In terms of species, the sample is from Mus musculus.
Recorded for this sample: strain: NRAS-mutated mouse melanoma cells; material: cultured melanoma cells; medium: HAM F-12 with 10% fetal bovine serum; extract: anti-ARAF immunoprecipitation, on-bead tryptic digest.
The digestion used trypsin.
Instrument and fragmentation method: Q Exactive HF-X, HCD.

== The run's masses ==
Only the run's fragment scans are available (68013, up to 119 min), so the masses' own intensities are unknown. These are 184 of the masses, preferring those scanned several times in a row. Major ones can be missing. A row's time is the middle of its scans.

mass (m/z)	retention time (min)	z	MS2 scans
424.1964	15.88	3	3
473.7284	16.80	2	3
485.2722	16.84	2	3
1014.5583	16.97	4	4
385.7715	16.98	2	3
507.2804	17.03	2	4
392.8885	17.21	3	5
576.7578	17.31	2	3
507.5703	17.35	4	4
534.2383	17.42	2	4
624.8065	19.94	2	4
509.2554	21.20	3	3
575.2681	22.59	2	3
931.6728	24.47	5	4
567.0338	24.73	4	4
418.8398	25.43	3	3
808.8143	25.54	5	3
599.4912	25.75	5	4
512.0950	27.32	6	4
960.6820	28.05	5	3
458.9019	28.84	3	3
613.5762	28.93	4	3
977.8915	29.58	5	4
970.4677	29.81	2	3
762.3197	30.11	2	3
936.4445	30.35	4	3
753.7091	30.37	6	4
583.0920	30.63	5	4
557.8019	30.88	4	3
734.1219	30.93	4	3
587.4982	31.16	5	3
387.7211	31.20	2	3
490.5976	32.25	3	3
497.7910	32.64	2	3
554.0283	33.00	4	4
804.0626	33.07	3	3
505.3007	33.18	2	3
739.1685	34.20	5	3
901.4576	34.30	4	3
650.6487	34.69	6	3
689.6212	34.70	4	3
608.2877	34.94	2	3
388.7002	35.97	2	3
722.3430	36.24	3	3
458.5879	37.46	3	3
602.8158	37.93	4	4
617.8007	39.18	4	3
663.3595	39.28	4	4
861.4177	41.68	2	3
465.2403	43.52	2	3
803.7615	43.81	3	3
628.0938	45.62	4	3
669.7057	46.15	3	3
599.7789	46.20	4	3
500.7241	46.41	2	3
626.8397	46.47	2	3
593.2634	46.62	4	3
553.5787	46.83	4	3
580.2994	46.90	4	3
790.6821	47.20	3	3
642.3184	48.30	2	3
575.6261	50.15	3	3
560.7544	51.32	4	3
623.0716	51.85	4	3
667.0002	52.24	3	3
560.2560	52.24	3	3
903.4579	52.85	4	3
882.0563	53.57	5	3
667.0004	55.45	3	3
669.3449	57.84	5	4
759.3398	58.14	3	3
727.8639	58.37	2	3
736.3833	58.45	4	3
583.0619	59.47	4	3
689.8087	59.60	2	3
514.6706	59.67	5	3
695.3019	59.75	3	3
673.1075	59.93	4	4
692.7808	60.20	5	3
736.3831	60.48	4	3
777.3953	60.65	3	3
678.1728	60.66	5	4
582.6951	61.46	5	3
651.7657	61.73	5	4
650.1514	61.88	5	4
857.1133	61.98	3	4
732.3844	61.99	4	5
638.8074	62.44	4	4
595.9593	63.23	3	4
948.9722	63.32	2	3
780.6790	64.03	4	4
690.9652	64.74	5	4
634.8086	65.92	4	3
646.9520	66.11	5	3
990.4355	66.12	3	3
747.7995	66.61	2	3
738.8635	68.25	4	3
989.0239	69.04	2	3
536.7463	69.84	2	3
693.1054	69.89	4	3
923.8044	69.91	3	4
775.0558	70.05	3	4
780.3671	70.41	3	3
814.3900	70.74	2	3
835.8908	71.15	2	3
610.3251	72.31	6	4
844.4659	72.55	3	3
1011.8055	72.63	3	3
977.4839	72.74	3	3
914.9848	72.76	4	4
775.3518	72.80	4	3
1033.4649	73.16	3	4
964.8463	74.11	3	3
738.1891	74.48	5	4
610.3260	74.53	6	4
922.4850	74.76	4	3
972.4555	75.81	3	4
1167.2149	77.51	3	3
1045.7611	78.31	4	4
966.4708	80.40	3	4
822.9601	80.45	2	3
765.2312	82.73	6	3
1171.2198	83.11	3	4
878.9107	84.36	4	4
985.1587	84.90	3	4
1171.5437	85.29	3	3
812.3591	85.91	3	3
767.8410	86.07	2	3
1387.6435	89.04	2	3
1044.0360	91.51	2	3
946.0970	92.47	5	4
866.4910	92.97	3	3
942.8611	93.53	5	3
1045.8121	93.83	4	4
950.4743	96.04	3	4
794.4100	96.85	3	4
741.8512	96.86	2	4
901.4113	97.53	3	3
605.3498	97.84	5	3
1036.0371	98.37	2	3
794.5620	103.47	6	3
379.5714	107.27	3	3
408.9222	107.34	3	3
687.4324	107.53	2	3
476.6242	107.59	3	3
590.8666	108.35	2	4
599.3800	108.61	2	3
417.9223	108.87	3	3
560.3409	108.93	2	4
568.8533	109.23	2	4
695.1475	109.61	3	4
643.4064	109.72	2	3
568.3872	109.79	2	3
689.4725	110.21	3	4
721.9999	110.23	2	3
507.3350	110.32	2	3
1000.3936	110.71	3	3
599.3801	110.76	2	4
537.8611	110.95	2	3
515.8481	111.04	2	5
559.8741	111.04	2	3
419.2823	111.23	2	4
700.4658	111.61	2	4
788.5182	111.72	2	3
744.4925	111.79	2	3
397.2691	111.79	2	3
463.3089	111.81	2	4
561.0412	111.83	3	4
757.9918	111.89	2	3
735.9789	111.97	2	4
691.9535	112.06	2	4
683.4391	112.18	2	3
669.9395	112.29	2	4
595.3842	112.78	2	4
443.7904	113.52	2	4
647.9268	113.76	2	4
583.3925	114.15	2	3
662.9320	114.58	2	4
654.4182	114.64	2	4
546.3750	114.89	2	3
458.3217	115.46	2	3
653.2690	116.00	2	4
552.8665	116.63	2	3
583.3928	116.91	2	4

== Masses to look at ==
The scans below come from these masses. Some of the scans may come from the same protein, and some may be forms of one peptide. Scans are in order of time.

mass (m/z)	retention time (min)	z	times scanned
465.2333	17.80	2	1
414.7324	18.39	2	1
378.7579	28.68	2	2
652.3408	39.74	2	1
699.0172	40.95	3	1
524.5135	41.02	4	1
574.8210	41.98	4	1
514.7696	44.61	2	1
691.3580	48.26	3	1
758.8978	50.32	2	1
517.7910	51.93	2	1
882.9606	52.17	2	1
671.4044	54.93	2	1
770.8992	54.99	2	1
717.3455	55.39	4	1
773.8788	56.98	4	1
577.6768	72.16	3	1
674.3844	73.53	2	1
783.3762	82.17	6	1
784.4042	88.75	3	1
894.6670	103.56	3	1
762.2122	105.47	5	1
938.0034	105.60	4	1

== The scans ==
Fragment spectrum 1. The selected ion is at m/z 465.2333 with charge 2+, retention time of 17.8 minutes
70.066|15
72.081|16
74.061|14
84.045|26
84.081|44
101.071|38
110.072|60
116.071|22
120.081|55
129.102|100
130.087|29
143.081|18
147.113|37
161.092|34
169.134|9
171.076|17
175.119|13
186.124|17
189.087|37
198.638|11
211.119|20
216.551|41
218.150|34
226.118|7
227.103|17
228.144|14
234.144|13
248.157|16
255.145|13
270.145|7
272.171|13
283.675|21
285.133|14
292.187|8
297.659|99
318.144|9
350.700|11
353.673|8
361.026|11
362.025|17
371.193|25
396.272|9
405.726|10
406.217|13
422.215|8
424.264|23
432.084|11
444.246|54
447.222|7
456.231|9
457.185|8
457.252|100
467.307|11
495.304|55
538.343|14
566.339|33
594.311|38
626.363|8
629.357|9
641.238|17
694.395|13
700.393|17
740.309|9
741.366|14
Proposed peptide: STFHGQPR, 0.99
Peak labels:
70.066|15 <immonium P>
72.081|16 <?>
74.061|14 <immonium T>
84.045|26 <immonium Q-NH3>
84.081|44 <?>
101.071|38 <immonium Q>
110.072|60 <immonium H>
116.071|22 <?>
120.081|55 <immonium F>
129.102|100 <?>
130.087|29 <?>
143.081|18 <?>
147.113|37 <?>
161.092|34 <a2>
169.134|9 <?>
171.076|17 <b2-H2O>
175.119|13 <y1>
186.124|17 <?>
189.087|37 <b2>
198.638|11 <?>
211.119|20 <?>
216.551|41 <?>
218.150|34 <?>
226.118|7 <?>
227.103|17 <?>
228.144|14 <?>
234.144|13 <?>
248.157|16 <?>
255.145|13 <y2-NH3>
270.145|7 <?>
272.171|13 <y2>
283.675|21 <?>
285.133|14 <?>
292.187|8 <?>
297.659|99 <y5++>
318.144|9 <b3-H2O>
350.700|11 <?>
353.673|8 <?>
361.026|11 <?>
362.025|17 <?>
371.193|25 <y6++>
396.272|9 <?>
405.726|10 <?>
406.217|13 <?>
422.215|8 <?>
424.264|23 <?>
432.084|11 <?>
444.246|54 <?>
447.222|7 <?>
456.231|9 <prec-H2O++>
457.185|8 <?>
457.252|100 <y4>
467.307|11 <?>
495.304|55 <?>
538.343|14 <?>
566.339|33 <?>
594.311|38 <y5>
626.363|8 <?>
629.357|9 <?>
641.238|17 <?>
694.395|13 <?>
700.393|17 <?>
740.309|9 <?>
741.366|14 <?>
Looks chimeric with: ARPVAAQAGKPEAK/3 at m/z 465.27, with 147.113 y1, 218.150 y2, 228.144 b2, 424.264 b4, 444.246 y4, 495.304 b5, 566.339 b6, 629.357 y6, 694.395 b7

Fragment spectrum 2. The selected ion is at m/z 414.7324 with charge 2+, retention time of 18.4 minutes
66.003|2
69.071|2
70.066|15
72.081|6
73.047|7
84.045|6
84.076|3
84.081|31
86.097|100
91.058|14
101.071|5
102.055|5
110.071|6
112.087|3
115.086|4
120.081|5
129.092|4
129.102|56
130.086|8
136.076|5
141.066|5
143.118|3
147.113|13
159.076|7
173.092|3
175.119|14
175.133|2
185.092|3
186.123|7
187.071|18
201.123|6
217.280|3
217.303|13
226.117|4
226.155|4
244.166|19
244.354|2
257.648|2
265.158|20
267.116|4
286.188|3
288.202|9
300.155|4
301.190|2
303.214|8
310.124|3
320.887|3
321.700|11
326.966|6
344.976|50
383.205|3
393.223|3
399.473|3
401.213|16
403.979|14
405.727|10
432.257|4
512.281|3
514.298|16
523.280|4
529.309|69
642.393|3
Proposed peptide: ADIPERK, 0.95
Peak labels:
66.003|2 <?>
69.071|2 <?>
70.066|15 <immonium P>
72.081|6 <?>
73.047|7 <?>
84.045|6 <immonium E-H2O>
84.076|3 <?>
84.081|31 <immonium K-NH3>
86.097|100 <immonium L/I>
91.058|14 <?>
101.071|5 <?>
102.055|5 <immonium E>
110.071|6 <?>
112.087|3 <immonium R-NH3>
115.086|4 <?>
120.081|5 <?>
129.092|4 <?>
129.102|56 <y1-H2O>
130.086|8 <y1-NH3>
136.076|5 <?>
141.066|5 <?>
143.118|3 <?>
147.113|13 <y1>
159.076|7 <a2>
173.092|3 <?>
175.119|14 <?>
175.133|2 <?>
185.092|3 <?>
186.123|7 <?>
187.071|18 <b2>
201.123|6 <?>
217.280|3 <?>
217.303|13 <?>
226.117|4 <?>
226.155|4 <?>
244.166|19 <?>
244.354|2 <?>
257.648|2 <?>
265.158|20 <y4++>
267.116|4 <?>
286.188|3 <y2-NH3>
288.202|9 <?>
300.155|4 <b3>
301.190|2 <?>
303.214|8 <y2>
310.124|3 <?>
320.887|3 <?>
321.700|11 <y5++>
326.966|6 <?>
344.976|50 <?>
383.205|3 <int. PER>
393.223|3 <?>
399.473|3 <?>
401.213|16 <?>
403.979|14 <?>
405.727|10 <prec-H2O++>
432.257|4 <y3>
512.281|3 <y4-NH3>
514.298|16 <?>
523.280|4 <?>
529.309|69 <y4>
642.393|3 <y5>

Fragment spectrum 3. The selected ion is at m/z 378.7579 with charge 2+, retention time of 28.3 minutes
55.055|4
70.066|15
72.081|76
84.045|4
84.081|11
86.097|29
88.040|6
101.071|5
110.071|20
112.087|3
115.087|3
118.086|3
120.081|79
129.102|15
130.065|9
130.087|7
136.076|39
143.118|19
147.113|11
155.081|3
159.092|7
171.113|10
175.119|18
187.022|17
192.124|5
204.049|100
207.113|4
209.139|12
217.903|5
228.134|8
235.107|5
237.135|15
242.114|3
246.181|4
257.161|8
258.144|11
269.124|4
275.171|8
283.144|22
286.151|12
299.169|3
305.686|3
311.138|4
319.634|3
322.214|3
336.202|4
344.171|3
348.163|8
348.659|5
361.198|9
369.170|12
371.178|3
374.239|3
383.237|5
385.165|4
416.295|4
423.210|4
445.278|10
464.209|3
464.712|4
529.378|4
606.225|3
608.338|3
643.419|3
Proposed peptide: IGGIKLR, 0.55 or something else, 0.45
Peak labels:
55.055|4 <?>
70.066|15 <?>
72.081|76 <?>
84.045|4 <?>
84.081|11 <immonium K-NH3>
86.097|29 <immonium L/I>
88.040|6 <?>
101.071|5 <?>
110.071|20 <?>
112.087|3 <immonium R-NH3>
115.087|3 <?>
118.086|3 <?>
120.081|79 <?>
129.102|15 <?>
130.065|9 <?>
130.087|7 <?>
136.076|39 <?>
143.118|19 <a2>
147.113|11 <?>
155.081|3 <?>
159.092|7 <?>
171.113|10 <b2>
175.119|18 <y1>
187.022|17 <?>
192.124|5 <?>
204.049|100 <?>
207.113|4 <?>
209.139|12 <?>
217.903|5 <?>
228.134|8 <b3>
235.107|5 <?>
237.135|15 <?>
242.114|3 <?>
246.181|4 <?>
257.161|8 <?>
258.144|11 <?>
269.124|4 <?>
275.171|8 <?>
283.144|22 <?>
286.151|12 <?>
299.169|3 <?>
305.686|3 <?>
311.138|4 <?>
319.634|3 <?>
322.214|3 <y6++>
336.202|4 <?>
344.171|3 <?>
348.163|8 <?>
348.659|5 <?>
361.198|9 <?>
369.170|12 <?>
371.178|3 <?>
374.239|3 <?>
383.237|5 <?>
385.165|4 <?>
416.295|4 <y3>
423.210|4 <?>
445.278|10 <?>
464.209|3 <?>
464.712|4 <?>
529.378|4 <y4>
606.225|3 <?>
608.338|3 <?>
643.419|3 <y6>

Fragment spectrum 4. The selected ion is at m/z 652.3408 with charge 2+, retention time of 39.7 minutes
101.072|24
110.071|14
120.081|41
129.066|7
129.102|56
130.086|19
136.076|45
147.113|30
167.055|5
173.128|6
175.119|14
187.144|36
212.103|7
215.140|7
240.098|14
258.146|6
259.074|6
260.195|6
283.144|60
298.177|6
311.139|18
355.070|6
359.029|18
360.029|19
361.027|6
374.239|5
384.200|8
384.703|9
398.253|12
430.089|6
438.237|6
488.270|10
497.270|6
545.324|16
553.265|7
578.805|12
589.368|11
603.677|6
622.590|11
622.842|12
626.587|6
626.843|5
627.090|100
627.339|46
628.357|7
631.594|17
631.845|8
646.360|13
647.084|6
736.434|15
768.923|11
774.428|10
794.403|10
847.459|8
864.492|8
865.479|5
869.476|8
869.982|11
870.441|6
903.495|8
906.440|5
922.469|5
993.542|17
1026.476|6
Proposed peptide: FYEQFSKNIK, 0.99
Peak labels:
101.072|24 <immonium Q>
110.071|14 <?>
120.081|41 <immonium F>
129.066|7 <?>
129.102|56 <y1-H2O>
130.086|19 <y1-NH3>
136.076|45 <immonium Y>
147.113|30 <y1>
167.055|5 <?>
173.128|6 <?>
175.119|14 <?>
187.144|36 <?>
212.103|7 <?>
215.140|7 <?>
240.098|14 <?>
258.146|6 <?>
259.074|6 <?>
260.195|6 <y2>
283.144|60 <a2>
298.177|6 <?>
311.139|18 <b2>
355.070|6 <?>
359.029|18 <?>
360.029|19 <?>
361.027|6 <?>
374.239|5 <y3>
384.200|8 <?>
384.703|9 <?>
398.253|12 <?>
430.089|6 <?>
438.237|6 <?>
488.270|10 <y8-H2O++>
497.270|6 <y8++>
545.324|16 <?>
553.265|7 <?>
578.805|12 <y9++>
589.368|11 <y5>
603.677|6 <?>
622.590|11 <?>
622.842|12 <?>
626.587|6 <?>
626.843|5 <?>
627.090|100 <?>
627.339|46 <?>
628.357|7 <?>
631.594|17 <?>
631.845|8 <?>
646.360|13 <?>
647.084|6 <?>
736.434|15 <y6>
768.923|11 <?>
774.428|10 <?>
794.403|10 <?>
847.459|8 <y7-NH3>
864.492|8 <y7>
865.479|5 <?>
869.476|8 <?>
869.982|11 <?>
870.441|6 <?>
903.495|8 <?>
906.440|5 <?>
922.469|5 <?>
993.542|17 <y8>
1026.476|6 <b8-H2O>

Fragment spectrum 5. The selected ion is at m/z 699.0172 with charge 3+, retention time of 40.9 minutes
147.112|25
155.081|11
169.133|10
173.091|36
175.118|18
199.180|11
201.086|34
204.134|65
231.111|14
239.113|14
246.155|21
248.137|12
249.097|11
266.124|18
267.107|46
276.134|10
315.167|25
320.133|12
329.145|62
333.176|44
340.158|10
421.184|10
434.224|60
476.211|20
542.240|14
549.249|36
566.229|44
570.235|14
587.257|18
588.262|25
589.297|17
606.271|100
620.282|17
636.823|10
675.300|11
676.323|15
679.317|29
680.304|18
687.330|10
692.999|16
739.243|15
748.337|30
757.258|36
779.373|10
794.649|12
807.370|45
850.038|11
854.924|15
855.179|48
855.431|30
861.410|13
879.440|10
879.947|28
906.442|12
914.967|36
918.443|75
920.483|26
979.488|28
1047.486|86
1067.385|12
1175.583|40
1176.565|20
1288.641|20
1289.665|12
Proposed peptide: HEANNLQLKEGLQNMEAR, 0.99
Peak labels:
147.112|25 <?>
155.081|11 <?>
169.133|10 <?>
173.091|36 <?>
175.118|18 <y1>
199.180|11 <?>
201.086|34 <?>
204.134|65 <?>
231.111|14 <?>
239.113|14 <a2>
246.155|21 <y2>
248.137|12 <?>
249.097|11 <b2-H2O>
266.124|18 <?>
267.107|46 <b2>
276.134|10 <?>
315.167|25 <int. KEG>
320.133|12 <b3-H2O>
329.145|62 <?>
333.176|44 <?>
340.158|10 <b6++>
421.184|10 <?>
434.224|60 <?>
476.211|20 <?>
542.240|14 <?>
549.249|36 <?>
566.229|44 <b5>
570.235|14 <?>
587.257|18 <?>
588.262|25 <?>
589.297|17 <b10++>
606.271|100 <?>
620.282|17 <y5>
636.823|10 <?>
675.300|11 <?>
676.323|15 <?>
679.317|29 <b6>
680.304|18 <?>
687.330|10 <?>
692.999|16 <?>
739.243|15 <?>
748.337|30 <y6>
757.258|36 <?>
779.373|10 <a7>
794.649|12 <?>
807.370|45 <b7>
850.038|11 <?>
854.924|15 <?>
855.179|48 <?>
855.431|30 <?>
861.410|13 <?>
879.440|10 <y15++>
879.947|28 <?>
906.442|12 <?>
914.967|36 <y16++>
918.443|75 <y8>
920.483|26 <?>
979.488|28 <y17++>
1047.486|86 <y9>
1067.385|12 <?>
1175.583|40 <y10>
1176.565|20 <?>
1288.641|20 <?>
1289.665|12 <?>

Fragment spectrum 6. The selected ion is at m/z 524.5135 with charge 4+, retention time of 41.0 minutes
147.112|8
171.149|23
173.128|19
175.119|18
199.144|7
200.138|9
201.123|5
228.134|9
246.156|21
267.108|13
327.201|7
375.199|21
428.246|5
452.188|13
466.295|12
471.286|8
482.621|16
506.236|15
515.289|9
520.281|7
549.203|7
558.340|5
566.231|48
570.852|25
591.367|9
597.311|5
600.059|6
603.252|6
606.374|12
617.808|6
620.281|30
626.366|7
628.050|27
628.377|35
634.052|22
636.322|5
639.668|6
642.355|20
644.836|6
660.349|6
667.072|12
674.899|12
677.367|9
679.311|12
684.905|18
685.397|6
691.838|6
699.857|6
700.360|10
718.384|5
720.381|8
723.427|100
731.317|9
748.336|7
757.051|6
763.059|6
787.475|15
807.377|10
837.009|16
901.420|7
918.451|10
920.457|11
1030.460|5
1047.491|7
Same neutral mass as scan 5, at another charge and at about the same time. Shared peaks include scan 5's b6, b7, y1, y2, y5, y6, y8 and y9.
Proposed peptide: HEANNLQLKEGLQNMEAR, 0.99
Peak labels:
147.112|8 <?>
171.149|23 <?>
173.128|19 <?>
175.119|18 <y1>
199.144|7 <?>
200.138|9 <?>
201.123|5 <?>
228.134|9 <?>
246.156|21 <y2>
267.108|13 <b2>
327.201|7 <?>
375.199|21 <y3>
428.246|5 <?>
452.188|13 <b4>
466.295|12 <?>
471.286|8 <?>
482.621|16 <?>
506.236|15 <y4>
515.289|9 <?>
520.281|7 <?>
549.203|7 <b5-NH3>
558.340|5 <?>
566.231|48 <b5>
570.852|25 <?>
591.367|9 <?>
597.311|5 <?>
600.059|6 <?>
603.252|6 <y5-NH3>
606.374|12 <?>
617.808|6 <b11++>
620.281|30 <y5>
626.366|7 <?>
628.050|27 <?>
628.377|35 <?>
634.052|22 <?>
636.322|5 <y11-NH3++>
639.668|6 <?>
642.355|20 <?>
644.836|6 <y11++>
660.349|6 <?>
667.072|12 <?>
674.899|12 <?>
677.367|9 <?>
679.311|12 <b6>
684.905|18 <?>
685.397|6 <?>
691.838|6 <?>
699.857|6 <y12-H2O++>
700.360|10 <y12-NH3++>
718.384|5 <?>
720.381|8 <?>
723.427|100 <?>
731.317|9 <y6-NH3>
748.336|7 <y6>
757.051|6 <?>
763.059|6 <?>
787.475|15 <?>
807.377|10 <b7>
837.009|16 <?>
901.420|7 <y8-NH3>
918.451|10 <y8>
920.457|11 <b8>
1030.460|5 <y9-NH3>
1047.491|7 <y9>

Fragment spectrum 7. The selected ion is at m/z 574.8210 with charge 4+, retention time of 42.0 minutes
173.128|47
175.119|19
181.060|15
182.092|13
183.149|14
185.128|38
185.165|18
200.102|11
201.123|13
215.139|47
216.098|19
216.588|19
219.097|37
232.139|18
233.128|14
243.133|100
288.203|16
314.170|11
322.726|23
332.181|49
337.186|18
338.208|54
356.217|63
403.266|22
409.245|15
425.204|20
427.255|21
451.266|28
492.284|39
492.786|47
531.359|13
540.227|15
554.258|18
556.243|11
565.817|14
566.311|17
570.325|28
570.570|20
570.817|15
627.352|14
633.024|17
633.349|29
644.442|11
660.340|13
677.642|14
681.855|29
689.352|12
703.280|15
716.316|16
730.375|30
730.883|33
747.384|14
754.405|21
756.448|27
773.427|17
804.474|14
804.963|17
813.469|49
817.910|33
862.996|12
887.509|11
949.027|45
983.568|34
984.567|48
Proposed peptide: QATVGDVNTDRPGLLDLKGKAK, 0.90
Peak labels:
173.128|47 <?>
175.119|19 <?>
181.060|15 <?>
182.092|13 <b2-H2O>
183.149|14 <?>
185.128|38 <?>
185.165|18 <?>
200.102|11 <b2>
201.123|13 <y2-NH3>
215.139|47 <?>
216.098|19 <?>
216.588|19 <?>
219.097|37 <?>
232.139|18 <?>
233.128|14 <?>
243.133|100 <?>
288.203|16 <?>
314.170|11 <?>
322.726|23 <y6++>
332.181|49 <?>
337.186|18 <?>
338.208|54 <?>
356.217|63 <?>
403.266|22 <y4>
409.245|15 <?>
425.204|20 <?>
427.255|21 <?>
451.266|28 <?>
492.284|39 <?>
492.786|47 <?>
531.359|13 <y5>
540.227|15 <?>
554.258|18 <b6-H2O>
556.243|11 <?>
565.817|14 <?>
566.311|17 <?>
570.325|28 <?>
570.570|20 <prec-NH3++++>
570.817|15 <prec-NH3++++ iso1>
627.352|14 <?>
633.024|17 <y18+++>
633.349|29 <?>
644.442|11 <y6>
660.340|13 <?>
677.642|14 <?>
681.855|29 <?>
689.352|12 <?>
703.280|15 <?>
716.316|16 <?>
730.375|30 <?>
730.883|33 <?>
747.384|14 <?>
754.405|21 <?>
756.448|27 <y14++>
773.427|17 <?>
804.474|14 <?>
804.963|17 <y15-NH3++>
813.469|49 <y15++>
817.910|33 <b16-H2O++>
862.996|12 <y16++>
887.509|11 <?>
949.027|45 <y18++>
983.568|34 <?>
984.567|48 <?>

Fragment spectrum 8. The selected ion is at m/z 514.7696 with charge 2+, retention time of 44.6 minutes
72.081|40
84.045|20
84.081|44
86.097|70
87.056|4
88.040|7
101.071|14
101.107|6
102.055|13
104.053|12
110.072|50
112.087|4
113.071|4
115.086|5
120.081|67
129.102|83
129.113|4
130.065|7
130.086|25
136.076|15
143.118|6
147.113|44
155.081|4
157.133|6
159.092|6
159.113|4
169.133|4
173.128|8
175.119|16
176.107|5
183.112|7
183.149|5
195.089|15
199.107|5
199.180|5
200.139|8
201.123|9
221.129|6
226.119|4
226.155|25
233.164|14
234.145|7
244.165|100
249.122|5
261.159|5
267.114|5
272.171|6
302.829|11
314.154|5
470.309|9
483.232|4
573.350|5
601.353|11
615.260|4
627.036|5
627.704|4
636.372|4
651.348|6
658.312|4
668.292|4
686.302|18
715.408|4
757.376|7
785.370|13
Proposed peptide: HGFSWAVPK, 0.99
Peak labels:
72.081|40 <immonium V>
84.045|20 <?>
84.081|44 <immonium K-NH3>
86.097|70 <?>
87.056|4 <?>
88.040|7 <?>
101.071|14 <?>
101.107|6 <immonium K>
102.055|13 <?>
104.053|12 <?>
110.072|50 <immonium H>
112.087|4 <?>
113.071|4 <?>
115.086|5 <?>
120.081|67 <immonium F>
129.102|83 <y1-H2O>
129.113|4 <?>
130.065|7 <?>
130.086|25 <y1-NH3>
136.076|15 <?>
143.118|6 <?>
147.113|44 <y1>
155.081|4 <?>
157.133|6 <?>
159.092|6 <immonium W>
159.113|4 <?>
169.133|4 <?>
173.128|8 <?>
175.119|16 <?>
176.107|5 <?>
183.112|7 <?>
183.149|5 <?>
195.089|15 <b2>
199.107|5 <?>
199.180|5 <?>
200.139|8 <?>
201.123|9 <?>
221.129|6 <?>
226.119|4 <?>
226.155|25 <y2-H2O>
233.164|14 <?>
234.145|7 <?>
244.165|100 <y2>
249.122|5 <?>
261.159|5 <?>
267.114|5 <?>
272.171|6 <?>
302.829|11 <?>
314.154|5 <?>
470.309|9 <?>
483.232|4 <?>
573.350|5 <?>
601.353|11 <?>
615.260|4 <b5>
627.036|5 <?>
627.704|4 <?>
636.372|4 <?>
651.348|6 <?>
658.312|4 <a6>
668.292|4 <b6-H2O>
686.302|18 <b6>
715.408|4 <?>
757.376|7 <a7>
785.370|13 <b7>

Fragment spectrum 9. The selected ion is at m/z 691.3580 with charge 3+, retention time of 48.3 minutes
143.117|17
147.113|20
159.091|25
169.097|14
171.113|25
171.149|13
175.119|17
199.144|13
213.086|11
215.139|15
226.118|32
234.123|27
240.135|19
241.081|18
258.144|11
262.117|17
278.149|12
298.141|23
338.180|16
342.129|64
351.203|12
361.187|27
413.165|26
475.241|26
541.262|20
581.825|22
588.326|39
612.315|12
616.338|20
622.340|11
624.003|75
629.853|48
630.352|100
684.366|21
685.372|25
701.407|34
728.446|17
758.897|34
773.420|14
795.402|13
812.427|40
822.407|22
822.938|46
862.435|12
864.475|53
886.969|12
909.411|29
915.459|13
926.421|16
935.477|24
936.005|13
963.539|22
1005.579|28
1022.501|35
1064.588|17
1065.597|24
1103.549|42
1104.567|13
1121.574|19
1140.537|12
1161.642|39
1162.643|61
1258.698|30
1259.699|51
Proposed peptide: SDPQKAVDQPRQLFWEK, 0.90
Peak labels:
143.117|17 <?>
147.113|20 <y1>
159.091|25 <immonium W>
169.097|14 <?>
171.113|25 <?>
171.149|13 <?>
175.119|17 <?>
199.144|13 <?>
213.086|11 <?>
215.139|15 <?>
226.118|32 <?>
234.123|27 <?>
240.135|19 <?>
241.081|18 <?>
258.144|11 <y2-H2O>
262.117|17 <?>
278.149|12 <?>
298.141|23 <?>
338.180|16 <?>
342.129|64 <?>
351.203|12 <?>
361.187|27 <?>
413.165|26 <?>
475.241|26 <?>
541.262|20 <?>
581.825|22 <?>
588.326|39 <?>
612.315|12 <?>
616.338|20 <y9++>
622.340|11 <?>
624.003|75 <y15+++>
629.853|48 <?>
630.352|100 <?>
684.366|21 <?>
685.372|25 <?>
701.407|34 <?>
728.446|17 <?>
758.897|34 <y12++>
773.420|14 <?>
795.402|13 <?>
812.427|40 <?>
822.407|22 <?>
822.938|46 <y13++>
862.435|12 <?>
864.475|53 <?>
886.969|12 <y14++>
909.411|29 <?>
915.459|13 <?>
926.421|16 <?>
935.477|24 <?>
936.005|13 <?>
963.539|22 <?>
1005.579|28 <?>
1022.501|35 <?>
1064.588|17 <?>
1065.597|24 <?>
1103.549|42 <?>
1104.567|13 <?>
1121.574|19 <?>
1140.537|12 <?>
1161.642|39 <?>
1162.643|61 <?>
1258.698|30 <?>
1259.699|51 <?>
Looks chimeric with: VAEKQQQPPTVYLLHYR/3 at m/z 690.71, with 171.113 b2, 175.119 y1, 338.180 y2, 475.241 y3, 588.326 y4, 684.366 b6, 701.407 y5, 812.427 b7, 864.475 y6, 963.539 y7, 1064.588 y8, 1161.642 y9, 1258.698 y10

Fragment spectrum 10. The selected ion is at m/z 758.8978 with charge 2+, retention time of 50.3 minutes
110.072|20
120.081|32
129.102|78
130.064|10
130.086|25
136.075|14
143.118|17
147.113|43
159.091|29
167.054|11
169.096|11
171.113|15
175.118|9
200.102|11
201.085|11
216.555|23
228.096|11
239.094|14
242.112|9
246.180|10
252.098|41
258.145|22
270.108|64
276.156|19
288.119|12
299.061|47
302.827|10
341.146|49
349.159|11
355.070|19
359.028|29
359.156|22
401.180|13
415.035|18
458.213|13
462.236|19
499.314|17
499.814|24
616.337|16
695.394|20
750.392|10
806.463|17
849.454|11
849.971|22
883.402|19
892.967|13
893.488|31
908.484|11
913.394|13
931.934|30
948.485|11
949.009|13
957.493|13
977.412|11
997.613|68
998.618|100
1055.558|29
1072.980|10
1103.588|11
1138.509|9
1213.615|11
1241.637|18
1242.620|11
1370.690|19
Proposed peptide: AVDQPRQLFWEK, 0.99
Peak labels:
110.072|20 <?>
120.081|32 <immonium F>
129.102|78 <y1-H2O>
130.064|10 <?>
130.086|25 <y1-NH3>
136.075|14 <?>
143.118|17 <a2>
147.113|43 <y1>
159.091|29 <immonium W>
167.054|11 <?>
169.096|11 <?>
171.113|15 <b2>
175.118|9 <?>
200.102|11 <?>
201.085|11 <?>
216.555|23 <?>
228.096|11 <?>
239.094|14 <?>
242.112|9 <?>
246.180|10 <?>
252.098|41 <?>
258.145|22 <a3>
270.108|64 <?>
276.156|19 <y2>
288.119|12 <?>
299.061|47 <?>
302.827|10 <?>
341.146|49 <int. DQP>
349.159|11 <?>
355.070|19 <?>
359.028|29 <?>
359.156|22 <?>
401.180|13 <?>
415.035|18 <?>
458.213|13 <?>
462.236|19 <y3>
499.314|17 <?>
499.814|24 <?>
616.337|16 <y9++>
695.394|20 <?>
750.392|10 <prec-NH3++>
806.463|17 <?>
849.454|11 <?>
849.971|22 <?>
883.402|19 <?>
892.967|13 <?>
893.488|31 <?>
908.484|11 <b8>
913.394|13 <?>
931.934|30 <?>
948.485|11 <?>
949.009|13 <?>
957.493|13 <?>
977.412|11 <?>
997.613|68 <?>
998.618|100 <?>
1055.558|29 <b9>
1072.980|10 <?>
1103.588|11 <y8>
1138.509|9 <?>
1213.615|11 <?>
1241.637|18 <b10>
1242.620|11 <?>
1370.690|19 <b11>

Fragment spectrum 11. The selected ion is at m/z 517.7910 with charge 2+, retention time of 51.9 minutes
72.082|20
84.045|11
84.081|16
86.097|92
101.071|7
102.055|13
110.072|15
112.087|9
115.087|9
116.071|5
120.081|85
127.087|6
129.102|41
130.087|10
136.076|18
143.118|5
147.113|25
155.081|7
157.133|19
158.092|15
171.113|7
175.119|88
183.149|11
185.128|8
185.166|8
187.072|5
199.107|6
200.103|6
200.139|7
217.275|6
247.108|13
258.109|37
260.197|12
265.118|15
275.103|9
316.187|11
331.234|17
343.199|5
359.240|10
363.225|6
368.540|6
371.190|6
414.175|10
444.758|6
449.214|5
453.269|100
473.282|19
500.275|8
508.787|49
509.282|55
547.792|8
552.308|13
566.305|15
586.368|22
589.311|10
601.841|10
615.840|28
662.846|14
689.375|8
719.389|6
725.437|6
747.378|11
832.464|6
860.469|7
Proposed peptide: EGRVFSALR, 0.90
Peak labels:
72.082|20 <immonium V>
84.045|11 <immonium E-H2O>
84.081|16 <?>
86.097|92 <immonium L/I>
101.071|7 <?>
102.055|13 <a1>
110.072|15 <?>
112.087|9 <immonium R-NH3>
115.087|9 <?>
116.071|5 <?>
120.081|85 <immonium F>
127.087|6 <?>
129.102|41 <?>
130.087|10 <?>
136.076|18 <?>
143.118|5 <?>
147.113|25 <?>
155.081|7 <?>
157.133|19 <int. AL-CO>
158.092|15 <y1-NH3>
171.113|7 <?>
175.119|88 <y1>
183.149|11 <?>
185.128|8 <int. AL>
185.166|8 <?>
187.072|5 <b2>
199.107|6 <?>
200.103|6 <?>
200.139|7 <?>
217.275|6 <?>
247.108|13 <?>
258.109|37 <?>
260.197|12 <?>
265.118|15 <?>
275.103|9 <?>
316.187|11 <?>
331.234|17 <?>
343.199|5 <?>
359.240|10 <y3>
363.225|6 <?>
368.540|6 <?>
371.190|6 <?>
414.175|10 <?>
444.758|6 <y8-NH3++>
449.214|5 <?>
453.269|100 <y8++>
473.282|19 <?>
500.275|8 <?>
508.787|49 <prec-H2O++>
509.282|55 <prec-NH3++>
547.792|8 <?>
552.308|13 <?>
566.305|15 <?>
586.368|22 <?>
589.311|10 <b5>
601.841|10 <?>
615.840|28 <?>
662.846|14 <?>
689.375|8 <?>
719.389|6 <a7>
725.437|6 <?>
747.378|11 <b7>
832.464|6 <a8>
860.469|7 <b8>

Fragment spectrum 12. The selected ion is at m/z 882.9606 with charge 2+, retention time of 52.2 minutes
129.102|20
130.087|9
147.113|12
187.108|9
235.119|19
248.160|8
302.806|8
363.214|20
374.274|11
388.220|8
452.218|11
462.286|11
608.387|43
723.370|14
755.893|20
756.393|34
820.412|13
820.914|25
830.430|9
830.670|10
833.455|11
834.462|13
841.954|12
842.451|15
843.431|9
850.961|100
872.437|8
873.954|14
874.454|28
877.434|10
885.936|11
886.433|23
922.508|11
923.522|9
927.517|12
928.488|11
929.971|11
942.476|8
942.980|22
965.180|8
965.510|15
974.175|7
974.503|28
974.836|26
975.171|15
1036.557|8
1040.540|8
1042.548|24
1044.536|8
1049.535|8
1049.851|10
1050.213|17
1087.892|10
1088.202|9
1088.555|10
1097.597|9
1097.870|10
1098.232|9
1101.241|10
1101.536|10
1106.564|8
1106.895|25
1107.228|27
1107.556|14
Proposed peptide: QDRTLTIVDTGIGM[Oxidation]TK, 0.90
Peak labels:
129.102|20 <y1-H2O>
130.087|9 <y1-NH3>
147.113|12 <y1>
187.108|9 <?>
235.119|19 <?>
248.160|8 <y2>
302.806|8 <?>
363.214|20 <?>
374.274|11 <?>
388.220|8 <y4-CH4SO>
452.218|11 <y4>
462.286|11 <?>
608.387|43 <?>
723.370|14 <y7>
755.893|20 <?>
756.393|34 <?>
820.412|13 <?>
820.914|25 <?>
830.430|9 <?>
830.670|10 <?>
833.455|11 <?>
834.462|13 <?>
841.954|12 <?>
842.451|15 <?>
843.431|9 <?>
850.961|100 <prec-CH4SO++>
872.437|8 <?>
873.954|14 <prec-H2O++>
874.454|28 <prec-NH3++>
877.434|10 <?>
885.936|11 <?>
886.433|23 <?>
922.508|11 <?>
923.522|9 <?>
927.517|12 <b8>
928.488|11 <?>
929.971|11 <?>
942.476|8 <?>
942.980|22 <?>
965.180|8 <?>
965.510|15 <?>
974.175|7 <?>
974.503|28 <?>
974.836|26 <?>
975.171|15 <?>
1036.557|8 <?>
1040.540|8 <?>
1042.548|24 <b9>
1044.536|8 <?>
1049.535|8 <?>
1049.851|10 <?>
1050.213|17 <?>
1087.892|10 <?>
1088.202|9 <?>
1088.555|10 <?>
1097.597|9 <?>
1097.870|10 <?>
1098.232|9 <?>
1101.241|10 <?>
1101.536|10 <?>
1106.564|8 <?>
1106.895|25 <?>
1107.228|27 <?>
1107.556|14 <?>

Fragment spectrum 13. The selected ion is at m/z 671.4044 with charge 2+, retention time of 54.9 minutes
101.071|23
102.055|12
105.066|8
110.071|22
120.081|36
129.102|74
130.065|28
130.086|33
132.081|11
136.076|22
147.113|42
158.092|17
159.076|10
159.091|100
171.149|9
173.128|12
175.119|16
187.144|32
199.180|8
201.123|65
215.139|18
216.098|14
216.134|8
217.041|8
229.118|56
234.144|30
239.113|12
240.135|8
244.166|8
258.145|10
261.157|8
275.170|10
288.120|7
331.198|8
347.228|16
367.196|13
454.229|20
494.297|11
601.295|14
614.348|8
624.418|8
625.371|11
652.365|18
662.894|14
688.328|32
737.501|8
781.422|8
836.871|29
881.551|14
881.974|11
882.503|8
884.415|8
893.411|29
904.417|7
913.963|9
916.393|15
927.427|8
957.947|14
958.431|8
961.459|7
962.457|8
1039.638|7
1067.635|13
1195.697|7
Proposed peptide: RVVGVLLGSWQK, 0.90
Peak labels:
101.071|23 <immonium Q>
102.055|12 <?>
105.066|8 <?>
110.071|22 <?>
120.081|36 <?>
129.102|74 <y1-H2O>
130.065|28 <?>
130.086|33 <y1-NH3>
132.081|11 <?>
136.076|22 <?>
147.113|42 <y1>
158.092|17 <?>
159.076|10 <?>
159.091|100 <immonium W>
171.149|9 <?>
173.128|12 <?>
175.119|16 <?>
187.144|32 <?>
199.180|8 <?>
201.123|65 <?>
215.139|18 <?>
216.098|14 <?>
216.134|8 <?>
217.041|8 <?>
229.118|56 <?>
234.144|30 <?>
239.113|12 <?>
240.135|8 <?>
244.166|8 <?>
258.145|10 <y2-NH3>
261.157|8 <?>
275.170|10 <y2>
288.120|7 <?>
331.198|8 <?>
347.228|16 <?>
367.196|13 <?>
454.229|20 <?>
494.297|11 <?>
601.295|14 <?>
614.348|8 <?>
624.418|8 <b6>
625.371|11 <?>
652.365|18 <?>
662.894|14 <prec-NH3++>
688.328|32 <?>
737.501|8 <b7>
781.422|8 <?>
836.871|29 <?>
881.551|14 <b9>
881.974|11 <?>
882.503|8 <?>
884.415|8 <?>
893.411|29 <?>
904.417|7 <?>
913.963|9 <?>
916.393|15 <?>
927.427|8 <?>
957.947|14 <?>
958.431|8 <?>
961.459|7 <?>
962.457|8 <?>
1039.638|7 <a10>
1067.635|13 <b10>
1195.697|7 <b11>

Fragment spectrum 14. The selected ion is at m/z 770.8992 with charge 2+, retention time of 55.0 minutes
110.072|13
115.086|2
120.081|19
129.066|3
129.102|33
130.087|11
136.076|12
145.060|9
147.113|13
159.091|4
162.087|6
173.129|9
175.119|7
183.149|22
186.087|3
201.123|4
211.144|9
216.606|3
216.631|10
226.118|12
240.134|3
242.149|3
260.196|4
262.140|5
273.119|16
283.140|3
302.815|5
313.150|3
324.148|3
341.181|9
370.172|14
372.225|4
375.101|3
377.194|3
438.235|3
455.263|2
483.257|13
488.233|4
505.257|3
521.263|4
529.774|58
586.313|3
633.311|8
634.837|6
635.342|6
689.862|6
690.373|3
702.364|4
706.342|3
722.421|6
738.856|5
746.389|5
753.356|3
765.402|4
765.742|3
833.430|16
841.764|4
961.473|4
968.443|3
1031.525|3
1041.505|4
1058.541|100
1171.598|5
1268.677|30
Proposed peptide: SGQPLPQSIQQAMR, 0.99
Peak labels:
110.072|13 <?>
115.086|2 <?>
120.081|19 <?>
129.066|3 <?>
129.102|33 <?>
130.087|11 <?>
136.076|12 <?>
145.060|9 <b2>
147.113|13 <?>
159.091|4 <?>
162.087|6 <?>
173.129|9 <int. SI-CO>
175.119|7 <y1>
183.149|22 <int. PL-CO>
186.087|3 <int. GQ>
201.123|4 <int. SI>
211.144|9 <int. PL>
216.606|3 <?>
216.631|10 <?>
226.118|12 <int. QP>
240.134|3 <?>
242.149|3 <int. IQ>
260.196|4 <?>
262.140|5 <?>
273.119|16 <b3>
283.140|3 <int. GQP>
302.815|5 <?>
313.150|3 <int. PQS>
324.148|3 <?>
341.181|9 <?>
370.172|14 <b4>
372.225|4 <?>
375.101|3 <?>
377.194|3 <y3>
438.235|3 <?>
455.263|2 <a5>
483.257|13 <b5>
488.233|4 <y4-NH3>
505.257|3 <y4>
521.263|4 <y9-NH3++>
529.774|58 <y9++>
586.313|3 <y10++>
633.311|8 <y5>
634.837|6 <y11++>
635.342|6 <y11++ iso1>
689.862|6 <y12-H2O++>
690.373|3 <?>
702.364|4 <?>
706.342|3 <?>
722.421|6 <?>
738.856|5 <?>
746.389|5 <y6>
753.356|3 <?>
765.402|4 <?>
765.742|3 <?>
833.430|16 <y7>
841.764|4 <?>
961.473|4 <?>
968.443|3 <?>
1031.525|3 <?>
1041.505|4 <y9-NH3>
1058.541|100 <y9>
1171.598|5 <?>
1268.677|30 <y11>

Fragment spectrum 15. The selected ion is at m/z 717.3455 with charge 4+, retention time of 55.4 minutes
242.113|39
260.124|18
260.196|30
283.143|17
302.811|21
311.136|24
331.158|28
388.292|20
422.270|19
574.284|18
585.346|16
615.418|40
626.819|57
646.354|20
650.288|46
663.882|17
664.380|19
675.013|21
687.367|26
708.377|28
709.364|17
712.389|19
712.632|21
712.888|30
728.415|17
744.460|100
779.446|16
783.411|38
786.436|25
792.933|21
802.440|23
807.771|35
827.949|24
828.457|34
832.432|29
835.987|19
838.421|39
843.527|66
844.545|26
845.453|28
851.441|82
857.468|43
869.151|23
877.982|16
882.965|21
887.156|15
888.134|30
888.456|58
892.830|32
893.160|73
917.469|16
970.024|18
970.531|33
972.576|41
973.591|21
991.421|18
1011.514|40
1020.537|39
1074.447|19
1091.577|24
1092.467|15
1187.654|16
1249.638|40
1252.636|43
Proposed peptide: NRESYPEDTVFYIPEDHKPGTFPK, 0.90
Peak labels:
242.113|39 <?>
260.124|18 <?>
260.196|30 <?>
283.143|17 <?>
302.811|21 <?>
311.136|24 <?>
331.158|28 <?>
388.292|20 <?>
422.270|19 <?>
574.284|18 <?>
585.346|16 <?>
615.418|40 <?>
626.819|57 <y11++>
646.354|20 <y6>
650.288|46 <b5>
663.882|17 <?>
664.380|19 <?>
675.013|21 <?>
687.367|26 <?>
708.377|28 <?>
709.364|17 <?>
712.389|19 <?>
712.632|21 <?>
712.888|30 <?>
728.415|17 <?>
744.460|100 <?>
779.446|16 <?>
783.411|38 <?>
786.436|25 <?>
792.933|21 <?>
802.440|23 <?>
807.771|35 <?>
827.949|24 <?>
828.457|34 <?>
832.432|29 <?>
835.987|19 <?>
838.421|39 <y14++>
843.527|66 <?>
844.545|26 <?>
845.453|28 <?>
851.441|82 <?>
857.468|43 <?>
869.151|23 <?>
877.982|16 <?>
882.965|21 <?>
887.156|15 <?>
888.134|30 <?>
888.456|58 <?>
892.830|32 <?>
893.160|73 <?>
917.469|16 <?>
970.024|18 <?>
970.531|33 <?>
972.576|41 <?>
973.591|21 <?>
991.421|18 <b8>
1011.514|40 <?>
1020.537|39 <?>
1074.447|19 <b9-H2O>
1091.577|24 <?>
1092.467|15 <b9>
1187.654|16 <?>
1249.638|40 <?>
1252.636|43 <y11>

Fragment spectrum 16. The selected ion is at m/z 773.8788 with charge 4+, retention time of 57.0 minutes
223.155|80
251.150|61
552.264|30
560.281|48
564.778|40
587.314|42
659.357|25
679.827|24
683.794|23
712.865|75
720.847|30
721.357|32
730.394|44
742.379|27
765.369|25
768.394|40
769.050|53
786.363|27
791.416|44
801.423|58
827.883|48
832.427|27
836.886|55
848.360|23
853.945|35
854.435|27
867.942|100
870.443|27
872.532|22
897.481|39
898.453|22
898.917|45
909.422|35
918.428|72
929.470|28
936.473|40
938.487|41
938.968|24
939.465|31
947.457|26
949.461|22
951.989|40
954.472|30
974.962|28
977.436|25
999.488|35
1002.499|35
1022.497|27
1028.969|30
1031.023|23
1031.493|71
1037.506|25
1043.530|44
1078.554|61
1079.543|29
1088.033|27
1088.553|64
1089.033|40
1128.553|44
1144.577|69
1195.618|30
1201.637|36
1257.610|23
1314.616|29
Proposed peptide: HYDRAKELDPTNMTYITNQAAVHFEK, 0.90
Peak labels:
223.155|80 <?>
251.150|61 <?>
552.264|30 <?>
560.281|48 <y4>
564.778|40 <b9++>
587.314|42 <?>
659.357|25 <y5>
679.827|24 <?>
683.794|23 <?>
712.865|75 <?>
720.847|30 <b12++>
721.357|32 <?>
730.394|44 <y6>
742.379|27 <?>
765.369|25 <?>
768.394|40 <?>
769.050|53 <?>
786.363|27 <b13++>
791.416|44 <?>
801.423|58 <y7>
827.883|48 <b14-H2O++>
832.427|27 <?>
836.886|55 <b14++>
848.360|23 <?>
853.945|35 <?>
854.435|27 <?>
867.942|100 <?>
870.443|27 <?>
872.532|22 <?>
897.481|39 <?>
898.453|22 <?>
898.917|45 <?>
909.422|35 <b15-H2O++>
918.428|72 <b15++>
929.470|28 <y8>
936.473|40 <?>
938.487|41 <?>
938.968|24 <?>
939.465|31 <?>
947.457|26 <?>
949.461|22 <?>
951.989|40 <?>
954.472|30 <?>
974.962|28 <b16++>
977.436|25 <?>
999.488|35 <?>
1002.499|35 <?>
1022.497|27 <?>
1028.969|30 <?>
1031.023|23 <?>
1031.493|71 <y18-H2O++>
1037.506|25 <?>
1043.530|44 <y9>
1078.554|61 <?>
1079.543|29 <?>
1088.033|27 <y19-H2O++>
1088.553|64 <?>
1089.033|40 <?>
1128.553|44 <b9>
1144.577|69 <y10>
1195.618|30 <?>
1201.637|36 <?>
1257.610|23 <?>
1314.616|29 <?>

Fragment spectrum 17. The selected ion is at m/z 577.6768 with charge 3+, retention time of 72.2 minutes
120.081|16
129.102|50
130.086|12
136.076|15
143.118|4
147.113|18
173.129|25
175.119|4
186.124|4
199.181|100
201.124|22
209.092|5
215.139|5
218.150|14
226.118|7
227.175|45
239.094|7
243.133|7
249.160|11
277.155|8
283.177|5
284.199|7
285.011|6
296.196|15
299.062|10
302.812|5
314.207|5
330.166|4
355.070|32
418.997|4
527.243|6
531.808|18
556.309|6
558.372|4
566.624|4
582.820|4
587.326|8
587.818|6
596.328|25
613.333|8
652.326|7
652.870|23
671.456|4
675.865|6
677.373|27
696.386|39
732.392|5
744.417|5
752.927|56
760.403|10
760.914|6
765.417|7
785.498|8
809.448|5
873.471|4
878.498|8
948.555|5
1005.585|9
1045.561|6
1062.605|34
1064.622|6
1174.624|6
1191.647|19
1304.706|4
Proposed peptide: LILSLEGGYNLRALAK, 0.99
Peak labels:
120.081|16 <?>
129.102|50 <y1-H2O>
130.086|12 <y1-NH3>
136.076|15 <immonium Y>
143.118|4 <?>
147.113|18 <y1>
173.129|25 <?>
175.119|4 <?>
186.124|4 <?>
199.181|100 <a2>
201.124|22 <y2-NH3>
209.092|5 <?>
215.139|5 <int. LE-CO>
218.150|14 <y2>
226.118|7 <?>
227.175|45 <b2>
239.094|7 <?>
243.133|7 <int. LE>
249.160|11 <?>
277.155|8 <?>
283.177|5 <?>
284.199|7 <?>
285.011|6 <?>
296.196|15 <?>
299.062|10 <?>
302.812|5 <?>
314.207|5 <y3-NH3>
330.166|4 <int. SLE>
355.070|32 <?>
418.997|4 <?>
527.243|6 <?>
531.808|18 <y10++>
556.309|6 <?>
558.372|4 <y5>
566.624|4 <?>
582.820|4 <?>
587.326|8 <y11-H2O++>
587.818|6 <y11-NH3++>
596.328|25 <y11++>
613.333|8 <?>
652.326|7 <?>
652.870|23 <y12++>
671.456|4 <y6>
675.865|6 <?>
677.373|27 <?>
696.386|39 <y13++>
732.392|5 <?>
744.417|5 <y14-NH3++>
752.927|56 <y14++>
760.403|10 <?>
760.914|6 <?>
765.417|7 <?>
785.498|8 <y7>
809.448|5 <?>
873.471|4 <?>
878.498|8 <?>
948.555|5 <y8>
1005.585|9 <y9>
1045.561|6 <?>
1062.605|34 <y10>
1064.622|6 <?>
1174.624|6 <y11-NH3>
1191.647|19 <y11>
1304.706|4 <?>

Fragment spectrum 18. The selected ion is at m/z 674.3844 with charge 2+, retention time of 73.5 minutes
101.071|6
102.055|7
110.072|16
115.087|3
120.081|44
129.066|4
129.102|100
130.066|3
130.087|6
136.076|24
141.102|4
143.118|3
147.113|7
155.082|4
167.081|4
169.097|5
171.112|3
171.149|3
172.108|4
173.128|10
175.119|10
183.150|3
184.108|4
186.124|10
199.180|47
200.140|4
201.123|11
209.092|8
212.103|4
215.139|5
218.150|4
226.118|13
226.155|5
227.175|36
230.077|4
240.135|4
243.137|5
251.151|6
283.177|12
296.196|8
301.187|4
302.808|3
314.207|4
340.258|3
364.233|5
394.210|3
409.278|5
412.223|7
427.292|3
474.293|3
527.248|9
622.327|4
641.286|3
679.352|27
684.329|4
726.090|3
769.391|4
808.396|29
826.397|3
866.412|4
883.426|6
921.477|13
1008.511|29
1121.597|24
Relative to scan 17, this peptide measures about 383.25 Da lighter. The peaks in common include scan 17's b2. Moved by the same mass: that scan's y5 to 175.119 (y1 here), y9 to 622.327 (y5 here), y10 to 679.352 (y6 here), y11 to 808.396 (y7 here).
Proposed peptide: LILSLEGGYNLR, 0.99
Peak labels:
101.071|6 <?>
102.055|7 <immonium E>
110.072|16 <?>
115.087|3 <?>
120.081|44 <?>
129.066|4 <?>
129.102|100 <?>
130.066|3 <?>
130.087|6 <?>
136.076|24 <immonium Y>
141.102|4 <?>
143.118|3 <?>
147.113|7 <?>
155.082|4 <?>
167.081|4 <?>
169.097|5 <?>
171.112|3 <?>
171.149|3 <?>
172.108|4 <?>
173.128|10 <?>
175.119|10 <y1>
183.150|3 <?>
184.108|4 <?>
186.124|10 <?>
199.180|47 <a2>
200.140|4 <?>
201.123|11 <?>
209.092|8 <?>
212.103|4 <?>
215.139|5 <?>
218.150|4 <?>
226.118|13 <?>
226.155|5 <?>
227.175|36 <b2>
230.077|4 <?>
240.135|4 <?>
243.137|5 <?>
251.151|6 <?>
283.177|12 <?>
296.196|8 <int. ILS-H2O>
301.187|4 <?>
302.808|3 <?>
314.207|4 <int. ILS>
340.258|3 <b3>
364.233|5 <?>
394.210|3 <?>
409.278|5 <b4-H2O>
412.223|7 <?>
427.292|3 <b4>
474.293|3 <?>
527.248|9 <?>
622.327|4 <y5>
641.286|3 <?>
679.352|27 <y6>
684.329|4 <?>
726.090|3 <?>
769.391|4 <?>
808.396|29 <y7>
826.397|3 <?>
866.412|4 <?>
883.426|6 <?>
921.477|13 <y8>
1008.511|29 <y9>
1121.597|24 <y10>

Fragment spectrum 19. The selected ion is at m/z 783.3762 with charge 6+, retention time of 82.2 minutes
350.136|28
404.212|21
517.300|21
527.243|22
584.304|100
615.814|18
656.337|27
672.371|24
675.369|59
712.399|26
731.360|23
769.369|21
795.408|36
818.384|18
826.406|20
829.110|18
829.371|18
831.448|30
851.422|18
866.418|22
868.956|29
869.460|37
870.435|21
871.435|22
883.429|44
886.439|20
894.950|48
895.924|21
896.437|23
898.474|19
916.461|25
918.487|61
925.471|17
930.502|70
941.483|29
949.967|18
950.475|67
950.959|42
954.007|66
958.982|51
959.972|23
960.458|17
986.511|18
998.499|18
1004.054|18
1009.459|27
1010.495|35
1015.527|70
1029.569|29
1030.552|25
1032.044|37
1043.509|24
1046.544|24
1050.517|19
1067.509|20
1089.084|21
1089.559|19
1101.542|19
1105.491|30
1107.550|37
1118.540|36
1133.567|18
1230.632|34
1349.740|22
Proposed peptide: unidentified
Seems to contain ions of: NGFIQSLKDDPSQSTNVLGEAK/3 at m/z 783.40, with 404.212 y4, 517.300 y5, 918.487 y9, 1046.544 y10, 1118.540 b10, 1230.632 y12

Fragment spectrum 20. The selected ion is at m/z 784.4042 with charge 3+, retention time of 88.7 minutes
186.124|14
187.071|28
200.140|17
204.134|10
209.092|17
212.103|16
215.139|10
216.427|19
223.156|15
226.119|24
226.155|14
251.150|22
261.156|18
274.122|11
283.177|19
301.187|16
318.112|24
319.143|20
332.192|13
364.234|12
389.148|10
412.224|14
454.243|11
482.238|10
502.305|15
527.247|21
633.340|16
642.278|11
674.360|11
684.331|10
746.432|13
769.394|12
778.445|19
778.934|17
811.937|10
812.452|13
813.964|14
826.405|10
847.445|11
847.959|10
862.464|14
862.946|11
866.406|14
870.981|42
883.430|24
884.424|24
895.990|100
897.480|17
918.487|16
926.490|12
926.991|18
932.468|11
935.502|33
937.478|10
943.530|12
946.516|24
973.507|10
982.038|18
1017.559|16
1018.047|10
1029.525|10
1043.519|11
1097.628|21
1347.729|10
Proposed peptide: GEMAATPAGFAHLTHLLMGLAGGK, 0.99
Peak labels:
186.124|14 <y2-H2O>
187.071|28 <b2>
200.140|17 <?>
204.134|10 <y2>
209.092|17 <?>
212.103|16 <?>
215.139|10 <?>
216.427|19 <?>
223.156|15 <?>
226.119|24 <int. PAG>
226.155|14 <?>
251.150|22 <?>
261.156|18 <y3>
274.122|11 <int. MAA>
283.177|19 <?>
301.187|16 <?>
318.112|24 <b3>
319.143|20 <?>
332.192|13 <y4>
364.234|12 <int. HLL>
389.148|10 <b4>
412.224|14 <?>
454.243|11 <?>
482.238|10 <?>
502.305|15 <y6>
527.247|21 <?>
633.340|16 <y7>
642.278|11 <?>
674.360|11 <?>
684.331|10 <?>
746.432|13 <y8>
769.394|12 <?>
778.445|19 <?>
778.934|17 <?>
811.937|10 <y16++>
812.452|13 <?>
813.964|14 <?>
826.405|10 <?>
847.445|11 <?>
847.959|10 <?>
862.464|14 <?>
862.946|11 <?>
866.406|14 <?>
870.981|42 <?>
883.430|24 <?>
884.424|24 <?>
895.990|100 <y18++>
897.480|17 <?>
918.487|16 <?>
926.490|12 <?>
926.991|18 <?>
932.468|11 <?>
935.502|33 <?>
937.478|10 <?>
943.530|12 <?>
946.516|24 <y19++>
973.507|10 <y20-NH3++>
982.038|18 <y20++>
1017.559|16 <y21++>
1018.047|10 <?>
1029.525|10 <?>
1043.519|11 <?>
1097.628|21 <y11>
1347.729|10 <?>

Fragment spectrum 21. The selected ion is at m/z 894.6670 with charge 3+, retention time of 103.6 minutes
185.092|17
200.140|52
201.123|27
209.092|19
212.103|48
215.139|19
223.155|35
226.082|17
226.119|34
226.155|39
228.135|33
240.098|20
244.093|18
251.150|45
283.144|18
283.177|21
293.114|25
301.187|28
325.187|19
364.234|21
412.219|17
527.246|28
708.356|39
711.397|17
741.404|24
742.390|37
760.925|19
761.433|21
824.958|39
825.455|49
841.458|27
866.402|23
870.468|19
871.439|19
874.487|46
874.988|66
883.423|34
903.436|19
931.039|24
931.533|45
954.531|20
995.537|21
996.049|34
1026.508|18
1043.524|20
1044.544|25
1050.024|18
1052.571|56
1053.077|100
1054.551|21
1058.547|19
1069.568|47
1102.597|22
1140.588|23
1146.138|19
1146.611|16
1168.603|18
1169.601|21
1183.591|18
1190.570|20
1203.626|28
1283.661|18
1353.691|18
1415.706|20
Proposed peptide: unknown

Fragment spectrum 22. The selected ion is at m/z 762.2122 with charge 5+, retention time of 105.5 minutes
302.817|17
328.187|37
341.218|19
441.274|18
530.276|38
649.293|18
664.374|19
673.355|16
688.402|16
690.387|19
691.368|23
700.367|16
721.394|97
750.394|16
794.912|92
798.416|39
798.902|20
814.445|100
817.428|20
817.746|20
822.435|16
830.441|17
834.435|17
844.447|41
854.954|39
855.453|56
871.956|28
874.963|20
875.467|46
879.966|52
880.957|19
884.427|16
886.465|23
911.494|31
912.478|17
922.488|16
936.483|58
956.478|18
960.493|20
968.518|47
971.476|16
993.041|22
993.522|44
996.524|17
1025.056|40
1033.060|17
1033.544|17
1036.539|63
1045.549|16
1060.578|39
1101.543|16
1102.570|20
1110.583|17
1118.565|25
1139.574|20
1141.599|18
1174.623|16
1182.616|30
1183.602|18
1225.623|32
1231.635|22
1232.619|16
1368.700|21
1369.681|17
Proposed peptide: DLVILLYETALLSSGFSLEDPQTHANRIYRMIK, 0.90
Peak labels:
302.817|17 <?>
328.187|37 <b3>
341.218|19 <?>
441.274|18 <b4>
530.276|38 <?>
649.293|18 <?>
664.374|19 <?>
673.355|16 <?>
688.402|16 <?>
690.387|19 <?>
691.368|23 <y17+++>
700.367|16 <?>
721.394|97 <?>
750.394|16 <?>
794.912|92 <?>
798.416|39 <?>
798.902|20 <?>
814.445|100 <y13++>
817.428|20 <y21+++>
817.746|20 <?>
822.435|16 <?>
830.441|17 <?>
834.435|17 <?>
844.447|41 <?>
854.954|39 <?>
855.453|56 <?>
871.956|28 <y14++>
874.963|20 <?>
875.467|46 <?>
879.966|52 <?>
880.957|19 <?>
884.427|16 <?>
886.465|23 <?>
911.494|31 <?>
912.478|17 <?>
922.488|16 <?>
936.483|58 <y15++>
956.478|18 <?>
960.493|20 <?>
968.518|47 <?>
971.476|16 <?>
993.041|22 <y16++>
993.522|44 <?>
996.524|17 <?>
1025.056|40 <?>
1033.060|17 <?>
1033.544|17 <?>
1036.539|63 <y17++>
1045.549|16 <?>
1060.578|39 <b9>
1101.543|16 <y18-NH3++>
1102.570|20 <?>
1110.583|17 <?>
1118.565|25 <?>
1139.574|20 <?>
1141.599|18 <?>
1174.623|16 <?>
1182.616|30 <?>
1183.602|18 <?>
1225.623|32 <y21++>
1231.635|22 <?>
1232.619|16 <?>
1368.700|21 <?>
1369.681|17 <?>

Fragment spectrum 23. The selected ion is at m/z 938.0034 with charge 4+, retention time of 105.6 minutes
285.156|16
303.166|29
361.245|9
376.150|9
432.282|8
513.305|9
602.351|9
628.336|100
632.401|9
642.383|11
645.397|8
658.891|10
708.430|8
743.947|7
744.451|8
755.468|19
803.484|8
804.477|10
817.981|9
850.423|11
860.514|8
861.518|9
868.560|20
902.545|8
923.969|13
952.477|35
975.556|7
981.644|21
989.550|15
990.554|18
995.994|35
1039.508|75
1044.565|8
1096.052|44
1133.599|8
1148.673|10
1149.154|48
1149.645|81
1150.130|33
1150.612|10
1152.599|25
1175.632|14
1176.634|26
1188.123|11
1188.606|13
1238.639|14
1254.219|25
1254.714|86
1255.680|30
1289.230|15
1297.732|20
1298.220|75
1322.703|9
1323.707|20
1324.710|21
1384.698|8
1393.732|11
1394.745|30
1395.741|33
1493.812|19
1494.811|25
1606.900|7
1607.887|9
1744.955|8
Proposed peptide: SVKDLVILLYETALLSSGFSLEDPQTHANRIYR, 0.90
Peak labels:
285.156|16 <?>
303.166|29 <?>
361.245|9 <?>
376.150|9 <?>
432.282|8 <?>
513.305|9 <?>
602.351|9 <?>
628.336|100 <y10++>
632.401|9 <?>
642.383|11 <b6>
645.397|8 <?>
658.891|10 <?>
708.430|8 <?>
743.947|7 <?>
744.451|8 <?>
755.468|19 <b7>
803.484|8 <?>
804.477|10 <?>
817.981|9 <?>
850.423|11 <y14++>
860.514|8 <?>
861.518|9 <?>
868.560|20 <b8>
902.545|8 <?>
923.969|13 <y15++>
952.477|35 <y16++>
975.556|7 <?>
981.644|21 <b9>
989.550|15 <?>
990.554|18 <?>
995.994|35 <y17++>
1039.508|75 <y18++>
1044.565|8 <?>
1096.052|44 <y19++>
1133.599|8 <?>
1148.673|10 <?>
1149.154|48 <?>
1149.645|81 <?>
1150.130|33 <?>
1150.612|10 <?>
1152.599|25 <y20++>
1175.632|14 <?>
1176.634|26 <?>
1188.123|11 <y21++>
1188.606|13 <?>
1238.639|14 <y22++>
1254.219|25 <?>
1254.714|86 <?>
1255.680|30 <y10>
1289.230|15 <?>
1297.732|20 <?>
1298.220|75 <?>
1322.703|9 <?>
1323.707|20 <?>
1324.710|21 <?>
1384.698|8 <y24++>
1393.732|11 <?>
1394.745|30 <?>
1395.741|33 <?>
1493.812|19 <?>
1494.811|25 <?>
1606.900|7 <?>
1607.887|9 <?>
1744.955|8 <?>
Looks chimeric with: SKSPLPLTLQHLVAFWEDISLATIK/3 at m/z 936.53, with 303.166 b3, 361.245 y3, 432.282 y4, 513.305 b5, 632.401 y6, 860.514 y8, 989.550 y9, 1175.632 y10, 1322.703 y11

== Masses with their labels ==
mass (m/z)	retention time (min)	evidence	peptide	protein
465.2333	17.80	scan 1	STFHGQPR	Mark3
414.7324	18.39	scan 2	ADIPERK	Mark3
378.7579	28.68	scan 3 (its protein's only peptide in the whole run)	IGGIKLR (uncertain)	Fgfr3, if the peptide is right (rests on one peptide)
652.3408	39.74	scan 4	FYEQFSKNIK	Hsp90aa1
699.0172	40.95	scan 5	HEANNLQLKEGLQNMEAR	Stip1
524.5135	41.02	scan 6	HEANNLQLKEGLQNMEAR	Stip1
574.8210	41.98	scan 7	QATVGDVNTDRPGLLDLKGKAK	Dbi
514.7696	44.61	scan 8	HGFSWAVPK	Dlc1
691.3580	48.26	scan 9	SDPQKAVDQPRQLFWEK	Mbd3
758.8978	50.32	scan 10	AVDQPRQLFWEK	Mbd3
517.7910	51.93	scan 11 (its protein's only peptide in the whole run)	EGRVFSALR	Cyth2 (rests on one peptide)
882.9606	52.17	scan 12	QDRTLTIVDTGIGM[Oxidation]TK	Hsp90aa1
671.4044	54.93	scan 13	RVVGVLLGSWQK	Psmd7
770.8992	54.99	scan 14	SGQPLPQSIQQAMR	Dlc1
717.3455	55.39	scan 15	NRESYPEDTVFYIPEDHKPGTFPK	Dlc1
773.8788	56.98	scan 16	HYDRAKELDPTNMTYITNQAAVHFEK	Stip1
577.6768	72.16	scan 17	LILSLEGGYNLRALAK	Hdac6
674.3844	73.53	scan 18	LILSLEGGYNLR	Hdac6
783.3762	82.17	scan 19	unknown	-
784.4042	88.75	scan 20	GEMAATPAGFAHLTHLLMGLAGGK	Hdac6
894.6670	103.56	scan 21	unknown	-
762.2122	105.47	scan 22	DLVILLYETALLSSGFSLEDPQTHANRIYRMIK	Hsp90aa1
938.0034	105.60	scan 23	SVKDLVILLYETALLSSGFSLEDPQTHANRIYR	Hsp90aa1

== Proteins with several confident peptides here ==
- Scans 1 and 2: 2 peptides of MAP/microtubule affinity-regulating kinase 3 (Mark3, Q03141). These scans cover residues 481-487 and 563-570 of its 753 residues.
- Scans 4, 12, 22 and 23: 4 peptides of Heat shock protein HSP 90-alpha (Hsp90aa1, P07901). These scans cover residues 85-100, 438-447 and 659-694 of its 733 residues.
- Scans 5, 6 and 16: 2 peptides of Stress-induced-phosphoprotein 1 (Stip1, Q60864). These scans cover residues 101-118 and 247-272 of its 543 residues.
- Scans 8, 14 and 15: 3 peptides of Rho GTPase-activating protein 7 (Dlc1, Q9R0Z9). These scans cover residues 362-385, 616-624 and 651-664 of its 1092 residues.
- Scans 9 and 10: 2 peptides of Methyl-CpG-binding domain protein 3 (Mbd3, Q9Z2D8). These scans cover residues 125-141 of its 285 residues.
- Scans 17, 18 and 20: 3 peptides of Protein deacetylase HDAC6 (Hdac6, Q9Z2V5). These scans cover residues 353-392 of its 1149 residues.